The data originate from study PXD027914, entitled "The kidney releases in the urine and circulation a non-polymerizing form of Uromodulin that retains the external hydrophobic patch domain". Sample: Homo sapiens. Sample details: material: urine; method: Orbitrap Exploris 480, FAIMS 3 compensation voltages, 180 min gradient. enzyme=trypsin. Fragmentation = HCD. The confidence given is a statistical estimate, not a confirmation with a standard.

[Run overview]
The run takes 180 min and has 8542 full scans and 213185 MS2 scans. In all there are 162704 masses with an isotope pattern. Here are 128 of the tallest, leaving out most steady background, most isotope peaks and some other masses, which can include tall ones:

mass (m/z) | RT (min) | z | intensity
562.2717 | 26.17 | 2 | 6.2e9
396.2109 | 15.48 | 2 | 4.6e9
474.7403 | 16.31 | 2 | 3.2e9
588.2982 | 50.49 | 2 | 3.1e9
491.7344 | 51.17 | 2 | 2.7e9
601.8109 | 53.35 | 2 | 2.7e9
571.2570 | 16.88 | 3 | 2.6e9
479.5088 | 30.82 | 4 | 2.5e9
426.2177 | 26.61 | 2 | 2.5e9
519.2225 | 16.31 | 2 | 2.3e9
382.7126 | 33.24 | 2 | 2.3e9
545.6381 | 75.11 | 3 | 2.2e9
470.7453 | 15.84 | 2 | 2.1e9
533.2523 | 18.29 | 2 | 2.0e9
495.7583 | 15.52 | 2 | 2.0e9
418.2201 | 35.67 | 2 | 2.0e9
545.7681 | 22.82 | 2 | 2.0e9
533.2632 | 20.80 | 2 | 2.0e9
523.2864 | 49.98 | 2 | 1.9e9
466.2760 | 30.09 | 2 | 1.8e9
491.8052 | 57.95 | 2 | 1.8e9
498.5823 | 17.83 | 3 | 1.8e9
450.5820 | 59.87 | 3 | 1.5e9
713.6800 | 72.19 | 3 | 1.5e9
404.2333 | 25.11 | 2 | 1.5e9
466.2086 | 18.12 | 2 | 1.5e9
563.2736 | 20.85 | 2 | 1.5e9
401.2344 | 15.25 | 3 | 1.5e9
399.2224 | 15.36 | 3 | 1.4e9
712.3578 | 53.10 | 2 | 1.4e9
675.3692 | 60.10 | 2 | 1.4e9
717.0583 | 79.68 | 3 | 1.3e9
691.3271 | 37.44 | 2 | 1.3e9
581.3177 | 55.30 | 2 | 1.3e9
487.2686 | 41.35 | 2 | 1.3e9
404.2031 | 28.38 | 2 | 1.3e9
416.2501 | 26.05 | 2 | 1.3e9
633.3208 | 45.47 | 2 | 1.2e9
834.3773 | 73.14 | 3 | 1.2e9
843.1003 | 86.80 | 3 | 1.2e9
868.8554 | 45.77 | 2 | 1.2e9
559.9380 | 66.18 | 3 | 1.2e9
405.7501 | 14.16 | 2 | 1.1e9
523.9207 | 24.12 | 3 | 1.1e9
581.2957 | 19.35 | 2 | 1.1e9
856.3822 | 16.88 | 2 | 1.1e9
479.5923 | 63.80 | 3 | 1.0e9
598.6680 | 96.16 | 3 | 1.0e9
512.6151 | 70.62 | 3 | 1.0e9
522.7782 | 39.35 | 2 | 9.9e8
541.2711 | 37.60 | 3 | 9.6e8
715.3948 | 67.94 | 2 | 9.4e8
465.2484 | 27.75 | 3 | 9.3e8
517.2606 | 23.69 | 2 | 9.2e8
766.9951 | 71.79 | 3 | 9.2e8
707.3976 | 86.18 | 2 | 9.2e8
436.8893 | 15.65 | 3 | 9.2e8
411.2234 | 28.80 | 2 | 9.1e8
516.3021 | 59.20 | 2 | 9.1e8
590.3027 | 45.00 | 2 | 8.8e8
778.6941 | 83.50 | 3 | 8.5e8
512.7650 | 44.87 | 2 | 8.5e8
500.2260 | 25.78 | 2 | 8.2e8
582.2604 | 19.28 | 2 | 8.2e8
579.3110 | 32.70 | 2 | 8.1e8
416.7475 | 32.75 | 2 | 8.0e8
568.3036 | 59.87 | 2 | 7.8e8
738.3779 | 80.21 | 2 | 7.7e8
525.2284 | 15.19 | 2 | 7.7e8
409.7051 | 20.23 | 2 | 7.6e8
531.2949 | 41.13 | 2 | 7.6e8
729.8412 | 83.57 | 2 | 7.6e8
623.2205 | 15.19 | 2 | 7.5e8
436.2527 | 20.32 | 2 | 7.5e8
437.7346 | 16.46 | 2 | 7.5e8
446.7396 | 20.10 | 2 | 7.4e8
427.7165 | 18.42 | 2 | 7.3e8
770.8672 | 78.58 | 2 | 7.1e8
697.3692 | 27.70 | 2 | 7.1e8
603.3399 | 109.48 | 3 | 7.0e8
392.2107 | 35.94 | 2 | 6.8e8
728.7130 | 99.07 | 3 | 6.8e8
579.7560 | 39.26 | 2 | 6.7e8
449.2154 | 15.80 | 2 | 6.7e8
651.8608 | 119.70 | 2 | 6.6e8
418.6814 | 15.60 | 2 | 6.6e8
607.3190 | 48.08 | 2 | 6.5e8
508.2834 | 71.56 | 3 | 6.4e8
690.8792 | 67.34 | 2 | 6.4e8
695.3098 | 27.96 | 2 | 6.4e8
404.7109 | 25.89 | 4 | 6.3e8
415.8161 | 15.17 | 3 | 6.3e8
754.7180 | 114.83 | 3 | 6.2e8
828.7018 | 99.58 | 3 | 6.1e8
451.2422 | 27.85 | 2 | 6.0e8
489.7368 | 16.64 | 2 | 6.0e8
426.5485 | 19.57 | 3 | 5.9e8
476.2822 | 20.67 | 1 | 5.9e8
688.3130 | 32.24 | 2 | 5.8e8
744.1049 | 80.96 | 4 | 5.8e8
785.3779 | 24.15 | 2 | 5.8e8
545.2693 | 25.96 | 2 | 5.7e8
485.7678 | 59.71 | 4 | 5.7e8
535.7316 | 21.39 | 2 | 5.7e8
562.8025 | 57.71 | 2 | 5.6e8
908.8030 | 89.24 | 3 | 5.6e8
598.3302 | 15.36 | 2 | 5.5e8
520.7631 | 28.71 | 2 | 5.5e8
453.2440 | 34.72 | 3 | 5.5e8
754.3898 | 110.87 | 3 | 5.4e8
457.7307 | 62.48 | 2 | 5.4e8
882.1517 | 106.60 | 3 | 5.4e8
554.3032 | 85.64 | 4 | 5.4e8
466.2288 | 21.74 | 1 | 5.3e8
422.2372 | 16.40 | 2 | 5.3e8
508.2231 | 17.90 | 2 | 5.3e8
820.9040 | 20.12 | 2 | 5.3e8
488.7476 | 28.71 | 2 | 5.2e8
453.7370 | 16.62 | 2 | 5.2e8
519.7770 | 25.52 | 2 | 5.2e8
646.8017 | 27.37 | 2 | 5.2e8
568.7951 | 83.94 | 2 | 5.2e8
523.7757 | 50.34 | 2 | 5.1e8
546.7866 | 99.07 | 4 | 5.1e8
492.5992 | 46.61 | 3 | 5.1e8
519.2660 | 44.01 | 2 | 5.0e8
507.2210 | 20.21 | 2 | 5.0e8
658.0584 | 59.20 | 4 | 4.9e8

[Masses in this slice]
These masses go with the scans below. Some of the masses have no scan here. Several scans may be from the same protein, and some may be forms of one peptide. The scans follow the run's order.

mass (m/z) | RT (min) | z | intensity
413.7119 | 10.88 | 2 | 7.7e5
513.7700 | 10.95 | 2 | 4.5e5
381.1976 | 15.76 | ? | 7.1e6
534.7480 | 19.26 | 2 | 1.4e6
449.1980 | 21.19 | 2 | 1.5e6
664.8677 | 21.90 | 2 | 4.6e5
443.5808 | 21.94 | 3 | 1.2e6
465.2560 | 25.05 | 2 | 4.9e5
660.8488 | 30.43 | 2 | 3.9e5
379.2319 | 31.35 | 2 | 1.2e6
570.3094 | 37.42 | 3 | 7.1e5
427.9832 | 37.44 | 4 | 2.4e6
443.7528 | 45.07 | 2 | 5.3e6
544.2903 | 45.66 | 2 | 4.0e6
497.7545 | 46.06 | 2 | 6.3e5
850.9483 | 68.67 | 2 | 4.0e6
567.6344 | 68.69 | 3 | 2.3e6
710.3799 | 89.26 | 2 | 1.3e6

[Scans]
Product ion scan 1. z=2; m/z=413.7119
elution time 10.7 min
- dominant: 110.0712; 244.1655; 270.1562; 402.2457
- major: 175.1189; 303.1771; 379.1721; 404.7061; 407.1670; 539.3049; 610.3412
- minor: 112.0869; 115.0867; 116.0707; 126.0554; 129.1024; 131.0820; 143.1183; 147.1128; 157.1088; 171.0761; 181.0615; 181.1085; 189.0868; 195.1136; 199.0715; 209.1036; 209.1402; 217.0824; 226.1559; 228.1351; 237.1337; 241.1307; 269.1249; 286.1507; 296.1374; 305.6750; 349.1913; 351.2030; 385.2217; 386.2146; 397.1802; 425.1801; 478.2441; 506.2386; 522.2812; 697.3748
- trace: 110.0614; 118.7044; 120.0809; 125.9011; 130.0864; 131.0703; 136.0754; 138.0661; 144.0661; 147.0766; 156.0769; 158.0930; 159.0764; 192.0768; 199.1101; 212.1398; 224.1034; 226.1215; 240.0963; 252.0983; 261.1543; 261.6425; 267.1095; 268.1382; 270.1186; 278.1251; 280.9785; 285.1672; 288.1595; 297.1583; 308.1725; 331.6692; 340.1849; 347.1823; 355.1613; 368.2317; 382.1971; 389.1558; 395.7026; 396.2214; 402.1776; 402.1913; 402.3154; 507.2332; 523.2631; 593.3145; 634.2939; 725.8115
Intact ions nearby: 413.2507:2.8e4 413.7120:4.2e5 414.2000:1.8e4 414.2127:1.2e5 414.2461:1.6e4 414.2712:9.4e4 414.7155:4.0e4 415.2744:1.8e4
Matched peaks: 175.1189 (y1 +R); 303.1771 (y2 +Q); 402.2457 (y3 +V); 539.3049 (y4 +H); 270.1562 (y4^2); 610.3412 (y5 +A); 305.6750 (y5^2); 697.3748 (y6 +S); 349.1913 (y6^2); 217.0824 (b2 +ES); 425.1801 (b4 +AH); 157.1088 (y1-18); 158.0930 (y1-17); 285.1672 (y2-18); 286.1507 (y2-17); 385.2217 (y3-17); 522.2812 (y4-17); 261.6425 (y4-17^2); 593.3145 (y5-17); 297.1583 (y5-17^2); 340.1849 (y6-18^2); 199.0715 (b2-18); 407.1670 (b4-18); 506.2386 (b5-18); 634.2939 (b6-18); 189.0868 (a2); 397.1802 (a4); 404.7061 (precursor-18^2); 131.0820 (SA-28 internal); 159.0764 (SA internal); 181.1085 (AH-28 internal); 209.1036 (AH internal); 209.1402 (HV-28 internal); 228.1351 (VQ internal); 237.1337 (HV internal); 278.1251 (SAH-18 internal); 296.1374 (SAH internal); 308.1725 (AHV internal); 110.0712 (imm. H); 112.0869 (imm. R-17)
Rank 1: ESAHVQR
ID confidence: firm

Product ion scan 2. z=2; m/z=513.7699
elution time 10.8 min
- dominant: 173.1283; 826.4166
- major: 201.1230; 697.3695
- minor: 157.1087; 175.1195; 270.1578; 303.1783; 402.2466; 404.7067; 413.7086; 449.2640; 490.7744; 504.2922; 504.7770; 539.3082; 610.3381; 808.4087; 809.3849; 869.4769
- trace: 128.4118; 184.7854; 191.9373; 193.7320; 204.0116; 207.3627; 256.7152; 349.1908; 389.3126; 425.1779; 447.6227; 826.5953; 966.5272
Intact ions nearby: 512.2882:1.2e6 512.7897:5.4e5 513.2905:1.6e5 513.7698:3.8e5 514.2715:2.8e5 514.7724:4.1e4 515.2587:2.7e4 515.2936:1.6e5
Compared with scan 1, this peptide measures about 200.12 Da heavier. Shared peaks include that scan's y1, y2, y3, y4, y4^2, y5, y6 and y6^2.
Matched peaks: 175.1195 (y1 +R); 303.1783 (y2 +Q); 402.2466 (y3 +V); 539.3082 (y4 +H); 270.1578 (y4^2); 610.3381 (y5 +A); 697.3695 (y6 +S); 349.1908 (y6^2); 826.4166 (y7 +E); 413.7086 (y7^2); 201.1230 (b2 +TV); 157.1087 (y1-18); 808.4087 (y7-18); 809.3849 (y7-17); 404.7067 (y7-18^2); 173.1283 (a2); 425.1779 (ESAH internal)
Rank 1: TVESAHVQR
ID confidence: firm

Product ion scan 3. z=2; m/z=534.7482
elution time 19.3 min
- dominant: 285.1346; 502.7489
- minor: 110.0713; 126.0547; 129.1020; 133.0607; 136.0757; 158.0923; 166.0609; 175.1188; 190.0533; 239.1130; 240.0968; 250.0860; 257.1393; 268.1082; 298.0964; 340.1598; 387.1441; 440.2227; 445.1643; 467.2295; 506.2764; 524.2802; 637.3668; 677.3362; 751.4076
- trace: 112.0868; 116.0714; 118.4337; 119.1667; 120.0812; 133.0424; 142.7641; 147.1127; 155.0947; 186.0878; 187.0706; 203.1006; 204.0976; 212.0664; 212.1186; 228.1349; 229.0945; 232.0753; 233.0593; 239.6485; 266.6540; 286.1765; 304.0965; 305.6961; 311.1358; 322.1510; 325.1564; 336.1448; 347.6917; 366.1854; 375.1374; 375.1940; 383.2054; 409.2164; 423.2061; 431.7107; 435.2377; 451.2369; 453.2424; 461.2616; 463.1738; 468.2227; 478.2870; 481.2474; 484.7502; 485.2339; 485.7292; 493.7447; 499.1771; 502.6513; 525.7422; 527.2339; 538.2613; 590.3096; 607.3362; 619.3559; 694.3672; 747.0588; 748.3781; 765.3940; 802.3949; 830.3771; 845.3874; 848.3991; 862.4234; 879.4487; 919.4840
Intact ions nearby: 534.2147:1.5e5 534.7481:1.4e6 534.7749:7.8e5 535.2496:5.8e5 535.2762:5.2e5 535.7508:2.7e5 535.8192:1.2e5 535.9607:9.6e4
Matched peaks: 175.1188 (y1 +R); 478.2870 (y3 +FR); 607.3362 (y4 +E); 694.3672 (y5 +S); 347.6917 (y5^2); 765.3940 (y6 +A); 383.2054 (y6^2); 879.4487 (y7 +N); 440.2227 (y7^2); 190.0533 (b1 +(ac)-M(ox)); 304.0965 (b2 +N); 375.1374 (b3 +A); 158.0923 (y1-17); 461.2616 (y3-17); 590.3096 (y4-17); 677.3362 (y5-17); 748.3781 (y6-17); 862.4234 (y7-17); 431.7107 (y7-17^2); 240.0968 (b2-64); 311.1358 (b3-64); 830.3771 (b7-64); 502.7489 (precursor-64^2); 525.7422 (precursor-18^2); 112.0868 (imm. R-17); 120.0812 (imm. F)
Rank 1: (ac)-M(ox)NASEFRR
ID confidence: firm

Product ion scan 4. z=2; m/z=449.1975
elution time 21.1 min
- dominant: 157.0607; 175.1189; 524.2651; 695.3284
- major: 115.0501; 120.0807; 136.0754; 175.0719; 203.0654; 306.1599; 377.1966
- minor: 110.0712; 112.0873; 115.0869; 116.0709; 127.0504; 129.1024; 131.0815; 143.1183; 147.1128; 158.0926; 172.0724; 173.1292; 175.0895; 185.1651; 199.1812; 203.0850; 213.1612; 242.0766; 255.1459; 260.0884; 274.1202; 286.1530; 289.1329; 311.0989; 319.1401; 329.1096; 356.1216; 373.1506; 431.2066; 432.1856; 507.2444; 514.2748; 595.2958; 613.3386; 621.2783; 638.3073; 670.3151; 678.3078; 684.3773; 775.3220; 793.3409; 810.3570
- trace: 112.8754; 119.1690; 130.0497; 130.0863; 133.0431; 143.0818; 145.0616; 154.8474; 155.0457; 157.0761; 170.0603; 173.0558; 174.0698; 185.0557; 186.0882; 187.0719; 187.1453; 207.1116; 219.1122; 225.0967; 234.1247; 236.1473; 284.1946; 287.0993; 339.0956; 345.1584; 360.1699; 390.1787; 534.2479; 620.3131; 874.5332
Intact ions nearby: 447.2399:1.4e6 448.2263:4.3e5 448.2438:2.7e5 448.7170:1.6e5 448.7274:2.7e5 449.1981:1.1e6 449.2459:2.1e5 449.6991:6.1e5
Matched peaks: 175.1189 (y1 +R); 306.1599 (y2 +M); 377.1966 (y3 +A); 524.2651 (y4 +F); 638.3073 (y5 +N); 695.3284 (y6 +G); 810.3570 (y7 +D); 203.0654 (b2 +SD); 260.0884 (b3 +G); 158.0926 (y1-17); 289.1329 (y2-17); 360.1699 (y3-17); 621.2783 (y5-17); 678.3078 (y6-17); 185.0557 (b2-18); 242.0766 (b3-18); 356.1216 (b4-18); 175.0719 (a2); 145.0616 (DG-28 internal); 172.0724 (GN internal); 173.0558 (DG internal); 175.0895 (AM-28 internal); 203.0850 (AM internal); 219.1122 (FA internal); 287.0993 (DGN internal); 319.1401 (GNF internal); 390.1787 (GNFA internal); 112.0873 (imm. R-17); 120.0807 (imm. F)
Rank 1: SDGNFAMR
ID confidence: firm

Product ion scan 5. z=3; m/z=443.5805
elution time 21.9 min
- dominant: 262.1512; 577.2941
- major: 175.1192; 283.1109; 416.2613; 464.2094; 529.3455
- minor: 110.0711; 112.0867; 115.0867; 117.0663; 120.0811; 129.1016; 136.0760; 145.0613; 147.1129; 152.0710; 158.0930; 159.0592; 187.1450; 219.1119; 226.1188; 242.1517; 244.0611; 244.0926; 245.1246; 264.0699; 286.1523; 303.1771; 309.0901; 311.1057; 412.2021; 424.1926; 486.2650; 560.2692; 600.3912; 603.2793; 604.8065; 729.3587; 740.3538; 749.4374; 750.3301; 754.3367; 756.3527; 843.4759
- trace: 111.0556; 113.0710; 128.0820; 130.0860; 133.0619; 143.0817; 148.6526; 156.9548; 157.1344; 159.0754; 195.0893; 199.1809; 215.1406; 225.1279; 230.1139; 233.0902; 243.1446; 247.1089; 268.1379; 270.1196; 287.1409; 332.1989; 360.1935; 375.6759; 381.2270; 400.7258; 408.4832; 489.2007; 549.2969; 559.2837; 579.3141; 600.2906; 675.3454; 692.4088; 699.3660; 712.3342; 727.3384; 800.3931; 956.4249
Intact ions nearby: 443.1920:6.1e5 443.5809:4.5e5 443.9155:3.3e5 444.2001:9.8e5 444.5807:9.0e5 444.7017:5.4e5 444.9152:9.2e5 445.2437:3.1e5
Matched peaks: 175.1192 (y1 +R); 303.1771 (y2 +Q); 416.2613 (y3 +L); 529.3455 (y4 +L); 600.3912 (y5 +A); 843.4759 (y7 +NE); 145.0613 (b2 +GS); 486.2650 (b5 +NKV); 729.3587 (b7 +NE); 800.3931 (b8 +A); 158.0930 (y1-17); 286.1523 (y2-17); 712.3342 (b7-17); 117.0663 (a2); 112.0867 (imm. R-17)
Rank 1: GSNKVNEALLQR
ID confidence: firm

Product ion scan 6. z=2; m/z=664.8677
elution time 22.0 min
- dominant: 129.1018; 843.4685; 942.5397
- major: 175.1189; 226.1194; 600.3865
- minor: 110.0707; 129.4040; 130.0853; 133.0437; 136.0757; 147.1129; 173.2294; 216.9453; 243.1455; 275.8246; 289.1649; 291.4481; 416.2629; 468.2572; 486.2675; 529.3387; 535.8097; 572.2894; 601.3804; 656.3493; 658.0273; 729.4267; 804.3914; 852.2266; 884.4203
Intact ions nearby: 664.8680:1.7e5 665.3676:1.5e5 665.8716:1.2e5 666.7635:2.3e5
The same neutral mass as scan 5, in a different charge state and at about the same time. Shared peaks include scan 5's b5, y1, y3, y4, y5 and y7.
Matched peaks: 175.1189 (y1 +R); 416.2629 (y3 +LQ); 529.3387 (y4 +L); 600.3865 (y5 +A); 729.4267 (y6 +E); 843.4685 (y7 +N); 942.5397 (y8 +V); 486.2675 (b5); 468.2572 (b5-18); 656.3493 (precursor-17^2); 243.1455 (NK internal)
Rank 1: GSNKVNEALLQR
ID confidence: firm

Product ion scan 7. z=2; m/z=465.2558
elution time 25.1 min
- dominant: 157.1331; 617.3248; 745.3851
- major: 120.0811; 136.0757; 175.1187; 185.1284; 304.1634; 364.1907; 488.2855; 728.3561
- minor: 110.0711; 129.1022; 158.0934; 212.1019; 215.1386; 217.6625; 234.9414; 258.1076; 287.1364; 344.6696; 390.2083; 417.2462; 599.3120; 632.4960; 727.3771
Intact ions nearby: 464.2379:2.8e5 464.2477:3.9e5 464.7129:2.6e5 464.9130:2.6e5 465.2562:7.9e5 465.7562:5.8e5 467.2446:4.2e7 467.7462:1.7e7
Matched peaks: 175.1187 (y1 +R); 304.1634 (y2 +E); 417.2462 (y3 +L); 488.2855 (y4 +A); 617.3248 (y5 +E); 745.3851 (y6 +Q); 185.1284 (b2 +AL); 158.0934 (y1-17); 287.1364 (y2-17); 599.3120 (y5-18); 727.3771 (y6-18); 728.3561 (y6-17); 364.1907 (y6-18^2); 157.1331 (a2); 258.1076 (QE internal)
Rank 1: ALQEALER
ID confidence: firm

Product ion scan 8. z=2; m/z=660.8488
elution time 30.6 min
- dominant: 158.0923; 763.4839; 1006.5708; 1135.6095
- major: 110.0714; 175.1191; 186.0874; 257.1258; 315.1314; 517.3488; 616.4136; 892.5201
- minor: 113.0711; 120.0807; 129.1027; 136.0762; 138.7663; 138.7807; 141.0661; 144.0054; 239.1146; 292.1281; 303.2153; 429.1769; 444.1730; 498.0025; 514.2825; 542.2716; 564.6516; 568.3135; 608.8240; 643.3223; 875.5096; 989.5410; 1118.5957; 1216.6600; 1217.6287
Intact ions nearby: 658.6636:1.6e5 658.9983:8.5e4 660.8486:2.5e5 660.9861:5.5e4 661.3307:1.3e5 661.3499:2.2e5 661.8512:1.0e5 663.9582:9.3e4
Matched peaks: 175.1191 (y1 +R); 303.2153 (y2 +K); 1006.5708 (y8); 1135.6095 (y9 +E); 568.3135 (y9^2); 186.0874 (b2 +(carb)-AA); 315.1314 (b3 +E); 444.1730 (b4 +E); 989.5410 (y8-17); 1118.5957 (y9-17); 158.0923 (a2); 120.0807 (imm. F)
Rank 1: (carb)-AAEEVEAKFKR
ID confidence: fair

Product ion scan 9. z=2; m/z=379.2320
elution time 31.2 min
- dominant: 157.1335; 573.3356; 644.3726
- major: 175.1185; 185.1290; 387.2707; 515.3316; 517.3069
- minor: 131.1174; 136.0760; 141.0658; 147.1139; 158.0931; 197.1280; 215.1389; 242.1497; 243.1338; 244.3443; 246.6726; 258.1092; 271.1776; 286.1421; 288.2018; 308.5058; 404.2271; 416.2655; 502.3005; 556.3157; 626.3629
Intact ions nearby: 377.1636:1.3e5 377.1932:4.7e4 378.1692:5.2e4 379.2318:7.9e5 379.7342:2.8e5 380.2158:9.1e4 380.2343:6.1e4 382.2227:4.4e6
Matched peaks: 175.1185 (y1 +R); 288.2018 (y2 +L); 387.2707 (y3 +V); 502.3005 (y4 +D); 573.3356 (y5 +A); 644.3726 (y6 +A); 185.1290 (b2 +LA); 158.0931 (y1-17); 271.1776 (y2-17); 556.3157 (y5-17); 626.3629 (y6-18); 157.1335 (a2); 258.1092 (AAD internal); 286.1421 (ADV internal)
Rank 1: LAADVLR
ID confidence: firm

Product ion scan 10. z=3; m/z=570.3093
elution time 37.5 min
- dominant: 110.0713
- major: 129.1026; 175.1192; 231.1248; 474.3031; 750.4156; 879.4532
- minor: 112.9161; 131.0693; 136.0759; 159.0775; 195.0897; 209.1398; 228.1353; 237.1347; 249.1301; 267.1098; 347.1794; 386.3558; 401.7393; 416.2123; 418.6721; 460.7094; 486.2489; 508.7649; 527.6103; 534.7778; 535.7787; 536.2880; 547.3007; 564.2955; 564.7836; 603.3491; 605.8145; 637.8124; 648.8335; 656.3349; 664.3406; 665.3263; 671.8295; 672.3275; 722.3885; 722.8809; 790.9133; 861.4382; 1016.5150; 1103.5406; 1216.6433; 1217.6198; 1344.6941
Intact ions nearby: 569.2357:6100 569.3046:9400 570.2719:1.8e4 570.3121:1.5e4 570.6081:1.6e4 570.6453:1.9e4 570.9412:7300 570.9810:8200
Matched peaks: 175.1192 (y1 +R); 474.3031 (y4 +SLV); 603.3491 (y5 +E); 750.4156 (y6 +F); 879.4532 (y7 +E); 1016.5150 (y8 +H); 508.7649 (y8^2); 1103.5406 (y9 +S); 1216.6433 (y10 +L); 1344.6941 (y11 +Q); 722.3885 (y12^2 +V); 790.9133 (y13^2 +H); 527.6103 (y13^3); 861.4382 (y7-18); 664.3406 (y11-17^2); 249.1301 (b2-17); 1217.6198 (b10-18); 564.2955 (precursor-18^3); 209.1398 (HV-28 internal); 228.1353 (VQ internal); 237.1347 (HV internal); 267.1098 (HE internal); 110.0713 (imm. H)
Rank 1: KHVQLSHEFESLVR
ID confidence: firm

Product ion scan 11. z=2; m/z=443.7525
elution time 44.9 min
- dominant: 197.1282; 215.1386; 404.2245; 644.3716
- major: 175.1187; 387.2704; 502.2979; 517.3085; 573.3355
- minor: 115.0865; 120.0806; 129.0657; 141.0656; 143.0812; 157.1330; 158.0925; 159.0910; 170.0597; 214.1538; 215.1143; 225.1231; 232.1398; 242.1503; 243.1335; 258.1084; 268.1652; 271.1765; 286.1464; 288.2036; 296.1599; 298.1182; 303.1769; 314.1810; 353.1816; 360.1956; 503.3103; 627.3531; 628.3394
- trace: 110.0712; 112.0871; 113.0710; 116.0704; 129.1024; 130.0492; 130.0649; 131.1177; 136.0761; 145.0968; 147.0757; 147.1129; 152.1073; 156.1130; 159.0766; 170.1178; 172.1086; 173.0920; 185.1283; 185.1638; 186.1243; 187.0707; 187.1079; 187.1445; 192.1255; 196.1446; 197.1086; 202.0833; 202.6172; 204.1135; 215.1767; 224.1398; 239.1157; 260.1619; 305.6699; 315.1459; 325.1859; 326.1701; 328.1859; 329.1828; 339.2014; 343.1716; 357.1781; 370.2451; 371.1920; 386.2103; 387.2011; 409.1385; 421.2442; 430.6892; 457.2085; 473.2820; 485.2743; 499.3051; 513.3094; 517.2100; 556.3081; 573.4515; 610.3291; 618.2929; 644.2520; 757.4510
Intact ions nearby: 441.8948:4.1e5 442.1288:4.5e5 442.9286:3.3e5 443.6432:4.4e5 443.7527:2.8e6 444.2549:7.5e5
Against scan 9, the neutral mass is about 129.04 Da heavier. Shared peaks include scan 9's y1, y2, y3, y4, y5 and y6.
Matched peaks: 175.1187 (y1 +R); 288.2036 (y2 +L); 387.2704 (y3 +V); 502.2979 (y4 +D); 573.3355 (y5 +A); 644.3716 (y6 +A); 757.4510 (y7 +L); 243.1335 (b2 +EL); 158.0925 (y1-17); 271.1765 (y2-17); 370.2451 (y3-17); 485.2743 (y4-17); 556.3081 (y5-17); 225.1231 (b2-18); 296.1599 (b3-18); 215.1386 (a2); 115.0865 (AA-28 internal); 143.0812 (AA internal); 157.1330 (LA-28 internal); 159.0766 (AD-28 internal); 185.1283 (LA internal); 187.0707 (AD internal); 258.1084 (AAD internal); 328.1859 (DVL internal); 357.1781 (AADV internal); 371.1920 (LAAD internal); 112.0871 (imm. R-17)
Rank 1: ELAADVLR
ID confidence: firm

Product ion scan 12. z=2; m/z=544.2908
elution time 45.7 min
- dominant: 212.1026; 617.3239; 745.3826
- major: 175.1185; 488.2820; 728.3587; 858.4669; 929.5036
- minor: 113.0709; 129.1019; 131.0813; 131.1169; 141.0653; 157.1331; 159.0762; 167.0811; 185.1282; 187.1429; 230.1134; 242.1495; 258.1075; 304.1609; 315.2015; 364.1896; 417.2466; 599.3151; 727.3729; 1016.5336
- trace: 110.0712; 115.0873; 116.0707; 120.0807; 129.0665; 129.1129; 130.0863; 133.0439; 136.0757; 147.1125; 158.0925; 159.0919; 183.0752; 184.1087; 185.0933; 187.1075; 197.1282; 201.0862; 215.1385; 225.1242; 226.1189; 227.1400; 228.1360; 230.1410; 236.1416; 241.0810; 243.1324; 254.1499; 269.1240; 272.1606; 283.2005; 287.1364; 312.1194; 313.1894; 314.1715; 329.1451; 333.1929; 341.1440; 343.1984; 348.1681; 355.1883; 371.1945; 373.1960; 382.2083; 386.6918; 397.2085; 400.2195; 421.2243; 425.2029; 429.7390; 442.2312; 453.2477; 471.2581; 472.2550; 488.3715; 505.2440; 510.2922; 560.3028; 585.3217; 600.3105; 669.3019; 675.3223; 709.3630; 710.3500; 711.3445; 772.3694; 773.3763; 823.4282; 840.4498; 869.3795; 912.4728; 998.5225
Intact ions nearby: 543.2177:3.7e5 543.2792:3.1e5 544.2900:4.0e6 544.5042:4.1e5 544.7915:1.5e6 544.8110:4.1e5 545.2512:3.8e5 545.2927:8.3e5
Against scan 7, the neutral mass is about 158.07 Da heavier. The peaks in common include that scan's y1, y2, y3, y4, y5 and y6. Shifted by that mass: scan 7's b2 to 343.1984 (b4 here).
Matched peaks: 175.1185 (y1 +R); 304.1609 (y2 +E); 417.2466 (y3 +L); 488.2820 (y4 +A); 617.3239 (y5 +E); 745.3826 (y6 +Q); 373.1960 (y6^2); 858.4669 (y7 +L); 429.7390 (y7^2); 929.5036 (y8 +A); 1016.5336 (y9 +S); 159.0762 (b2 +AS); 230.1134 (b3 +A); 343.1984 (b4 +L); 471.2581 (b5 +Q); 158.0925 (y1-17); 287.1364 (y2-17); 400.2195 (y3-17); 599.3151 (y5-18); 727.3729 (y6-18); 728.3587 (y6-17); 364.1896 (y6-18^2); 840.4498 (y7-18); 421.2243 (y7-17^2); 912.4728 (y8-17); 998.5225 (y9-18); 141.0653 (b2-18); 212.1026 (b3-18); 453.2477 (b5-18); 131.0813 (a2); 315.2015 (a4); 157.1331 (AL-28 internal); 183.0752 (EA-18 internal); 185.1282 (AL internal); 201.0862 (EA internal); 215.1385 (LE-28 internal); 225.1242 (LE-18 internal); 242.1495 (LQ internal); 243.1324 (LE internal); 254.1499 (SAL-18 internal); 258.1075 (QE internal); 272.1606 (SAL internal); 313.1894 (ALQ internal); 314.1715 (EAL internal); 329.1451 (QEA internal); 371.1945 (LQE internal); 442.2312 (ALQE internal); 129.1129 (imm. R)
Rank 1: ASALQEALER
ID confidence: firm

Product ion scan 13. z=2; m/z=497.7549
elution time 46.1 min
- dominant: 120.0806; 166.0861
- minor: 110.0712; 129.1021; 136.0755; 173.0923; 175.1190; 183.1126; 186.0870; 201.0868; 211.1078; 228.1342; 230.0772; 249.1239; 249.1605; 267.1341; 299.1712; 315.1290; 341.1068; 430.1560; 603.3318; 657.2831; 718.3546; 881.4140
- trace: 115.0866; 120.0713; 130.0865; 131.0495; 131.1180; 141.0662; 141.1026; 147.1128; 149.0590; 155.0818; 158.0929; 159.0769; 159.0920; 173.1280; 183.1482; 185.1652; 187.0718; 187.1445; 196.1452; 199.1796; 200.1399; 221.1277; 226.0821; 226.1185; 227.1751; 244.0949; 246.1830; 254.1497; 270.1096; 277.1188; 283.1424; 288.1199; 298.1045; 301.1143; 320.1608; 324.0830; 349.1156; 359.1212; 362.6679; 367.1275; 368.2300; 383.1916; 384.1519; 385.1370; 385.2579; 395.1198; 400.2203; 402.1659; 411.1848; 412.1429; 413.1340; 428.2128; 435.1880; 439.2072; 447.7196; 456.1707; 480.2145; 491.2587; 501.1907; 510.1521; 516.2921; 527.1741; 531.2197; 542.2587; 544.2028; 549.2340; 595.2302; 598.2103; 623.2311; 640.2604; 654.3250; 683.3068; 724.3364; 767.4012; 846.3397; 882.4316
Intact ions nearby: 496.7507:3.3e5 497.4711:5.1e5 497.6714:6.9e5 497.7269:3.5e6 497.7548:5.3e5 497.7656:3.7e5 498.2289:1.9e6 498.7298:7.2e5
Matched peaks: 175.1190 (y1 +R); 385.2579 (y3 +PL); 516.2921 (y4 +M); 603.3318 (y5 +S); 718.3546 (y6 +D); 881.4140 (y7 +Y); 158.0929 (y1-17); 368.2300 (y3-17); 249.1605 (a2); 136.0755 (imm. Y)
Rank 1: IYDSMPLR
ID confidence: good

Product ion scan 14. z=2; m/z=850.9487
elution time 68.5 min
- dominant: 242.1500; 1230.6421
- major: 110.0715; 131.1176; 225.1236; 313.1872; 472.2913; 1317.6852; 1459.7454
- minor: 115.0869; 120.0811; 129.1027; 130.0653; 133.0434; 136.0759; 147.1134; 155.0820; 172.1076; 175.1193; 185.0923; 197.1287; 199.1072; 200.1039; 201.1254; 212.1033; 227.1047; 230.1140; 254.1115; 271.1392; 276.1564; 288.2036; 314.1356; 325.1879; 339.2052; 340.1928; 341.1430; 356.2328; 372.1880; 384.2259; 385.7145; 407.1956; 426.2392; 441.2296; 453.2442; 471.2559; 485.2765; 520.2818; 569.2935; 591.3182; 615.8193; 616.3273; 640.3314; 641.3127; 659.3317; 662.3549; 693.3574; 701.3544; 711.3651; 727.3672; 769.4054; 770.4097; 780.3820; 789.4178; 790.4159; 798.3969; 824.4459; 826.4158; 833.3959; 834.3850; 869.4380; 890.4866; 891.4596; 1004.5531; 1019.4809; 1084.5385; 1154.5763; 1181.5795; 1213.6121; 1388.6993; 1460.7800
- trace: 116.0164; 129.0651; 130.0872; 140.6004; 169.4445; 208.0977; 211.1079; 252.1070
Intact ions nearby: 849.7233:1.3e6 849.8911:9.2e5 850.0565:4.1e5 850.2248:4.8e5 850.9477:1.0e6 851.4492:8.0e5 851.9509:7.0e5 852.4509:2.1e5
Matched peaks: 147.1134 (y1 +K); 276.1564 (y2 +E); 407.1956 (y3 +M); 520.2818 (y4 +I); 591.3182 (y5 +A); 662.3549 (y6 +A); 790.4159 (y7 +Q); 891.4596 (y8 +T); 1004.5531 (y9 +L); 1230.6421 (y11 +PE); 615.8193 (y11^2); 1317.6852 (y12 +S); 659.3317 (y12^2); 1388.6993 (y13 +A); 1459.7454 (y14 +A); 242.1500 (b2 +LQ); 313.1872 (b3 +A); 384.2259 (b4 +A); 471.2559 (b5 +S); 129.1027 (y1-18); 130.0872 (y1-17); 1213.6121 (y11-17); 225.1236 (b2-17); 453.2442 (b5-18); 172.1076 (QA-28 internal); 185.0923 (SP internal); 199.1072 (PE-28 internal); 200.1039 (QA internal); 212.1033 (TQ-18 internal); 227.1047 (PE internal); 230.1140 (TQ internal); 271.1392 (QAA internal); 314.1356 (SPE internal); 372.1880 (TQAA internal); 569.2935 (PELTQ internal); 640.3314 (PELTQA internal)
Rank 1: LQAASPELTQAAIMEK
ID confidence: firm

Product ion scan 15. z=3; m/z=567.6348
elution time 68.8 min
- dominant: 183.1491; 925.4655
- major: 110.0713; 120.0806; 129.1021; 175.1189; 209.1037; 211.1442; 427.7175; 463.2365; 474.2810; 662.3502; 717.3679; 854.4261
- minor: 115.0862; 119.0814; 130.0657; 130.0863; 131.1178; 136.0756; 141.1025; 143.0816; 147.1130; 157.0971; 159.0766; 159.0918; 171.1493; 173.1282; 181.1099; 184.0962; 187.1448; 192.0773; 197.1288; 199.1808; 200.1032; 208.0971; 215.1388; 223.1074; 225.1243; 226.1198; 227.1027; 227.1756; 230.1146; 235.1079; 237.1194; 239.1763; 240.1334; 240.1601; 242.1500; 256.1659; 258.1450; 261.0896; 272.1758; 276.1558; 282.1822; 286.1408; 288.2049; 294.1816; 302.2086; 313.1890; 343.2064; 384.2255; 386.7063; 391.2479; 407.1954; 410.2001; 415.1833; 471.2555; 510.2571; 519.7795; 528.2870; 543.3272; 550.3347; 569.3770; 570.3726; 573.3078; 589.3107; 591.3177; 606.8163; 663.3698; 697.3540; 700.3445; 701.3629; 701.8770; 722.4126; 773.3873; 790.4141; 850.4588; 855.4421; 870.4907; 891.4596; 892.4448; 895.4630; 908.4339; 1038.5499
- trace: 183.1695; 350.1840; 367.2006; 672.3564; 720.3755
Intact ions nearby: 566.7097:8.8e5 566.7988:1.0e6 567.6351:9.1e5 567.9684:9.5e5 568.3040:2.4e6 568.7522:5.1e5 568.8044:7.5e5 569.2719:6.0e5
The same neutral mass as scan 14, at another charge and at about the same time. Shared peaks include that scan's b5, y1, y2, y3, y5, y6, y7 and y8.
Matched peaks: 147.1130 (y1 +K); 276.1558 (y2 +E); 407.1954 (y3 +M); 591.3177 (y5 +AI); 662.3502 (y6 +A); 790.4141 (y7 +Q); 891.4596 (y8 +T); 242.1500 (b2 +LQ); 313.1890 (b3 +A); 384.2255 (b4 +A); 471.2555 (b5 +S); 697.3540 (b7 +PE); 129.1021 (y1-18); 130.0863 (y1-17); 258.1450 (y2-18); 130.0657 (y2-17^2); 573.3078 (y5-18); 773.3873 (y7-17); 386.7063 (y7-18^2); 606.8163 (y11-18^2); 225.1243 (b2-17); 367.2006 (b4-17)
Rank 1: LQAASPELTQAAIMEK
ID confidence: firm

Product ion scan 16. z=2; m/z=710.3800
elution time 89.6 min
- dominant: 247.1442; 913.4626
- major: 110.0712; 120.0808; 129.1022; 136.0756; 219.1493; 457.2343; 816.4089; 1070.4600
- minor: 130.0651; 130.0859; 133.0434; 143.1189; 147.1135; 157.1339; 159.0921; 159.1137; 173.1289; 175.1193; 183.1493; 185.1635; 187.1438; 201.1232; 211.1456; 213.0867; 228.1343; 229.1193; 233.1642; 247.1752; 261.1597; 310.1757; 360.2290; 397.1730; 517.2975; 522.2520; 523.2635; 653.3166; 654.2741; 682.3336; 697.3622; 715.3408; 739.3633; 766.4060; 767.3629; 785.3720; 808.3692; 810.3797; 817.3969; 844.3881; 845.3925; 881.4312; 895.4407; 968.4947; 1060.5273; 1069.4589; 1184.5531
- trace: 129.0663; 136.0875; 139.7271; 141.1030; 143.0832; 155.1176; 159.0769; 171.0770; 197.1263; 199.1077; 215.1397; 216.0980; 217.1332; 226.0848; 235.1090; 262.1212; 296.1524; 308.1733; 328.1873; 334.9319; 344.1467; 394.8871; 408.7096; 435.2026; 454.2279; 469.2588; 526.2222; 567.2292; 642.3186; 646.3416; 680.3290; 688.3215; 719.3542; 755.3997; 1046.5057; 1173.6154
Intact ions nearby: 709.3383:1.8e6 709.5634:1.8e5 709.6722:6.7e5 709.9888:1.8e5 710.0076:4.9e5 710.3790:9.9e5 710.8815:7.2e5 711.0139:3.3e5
Matched peaks: none
Rank 1: unassigned

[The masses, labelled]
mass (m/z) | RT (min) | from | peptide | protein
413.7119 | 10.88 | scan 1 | ESAHVQR | DDC
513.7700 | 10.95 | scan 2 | TVESAHVQR | DDC
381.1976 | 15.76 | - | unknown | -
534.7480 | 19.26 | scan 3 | (ac)-M(ox)NASEFRR | DDC
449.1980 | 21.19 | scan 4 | SDGNFAMR | DDC
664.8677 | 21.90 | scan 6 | GSNKVNEALLQR | DDC
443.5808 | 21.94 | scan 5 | GSNKVNEALLQR | DDC
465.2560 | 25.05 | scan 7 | ALQEALER | DDC
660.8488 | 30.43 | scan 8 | (carb)-AAEEVEAKFKR (uncertain) | CHCHD3, if the peptide is right
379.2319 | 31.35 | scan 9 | LAADVLR | DDC
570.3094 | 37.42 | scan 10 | KHVQLSHEFESLVR | DDC
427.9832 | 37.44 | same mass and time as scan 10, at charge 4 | KHVQLSHEFESLVR | DDC
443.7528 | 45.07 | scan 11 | ELAADVLR | DDC
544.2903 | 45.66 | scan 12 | ASALQEALER | DDC
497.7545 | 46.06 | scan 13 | IYDSMPLR | EXTL2
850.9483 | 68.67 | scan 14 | LQAASPELTQAAIMEK | DDC
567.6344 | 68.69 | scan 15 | LQAASPELTQAAIMEK | DDC
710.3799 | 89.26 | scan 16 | unknown | -

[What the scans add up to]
- Scans 1, 2, 3, 4, 5, 6, 7, 9, 10, 11, 12, 14 and 15: 11 peptides of Aromatic-L-amino-acid decarboxylase (DDC, P20711). These scans cover residues 1-8, 167-182, 211-228, 380-393, 415-426, 454-462 and 469-476 of its 480 residues.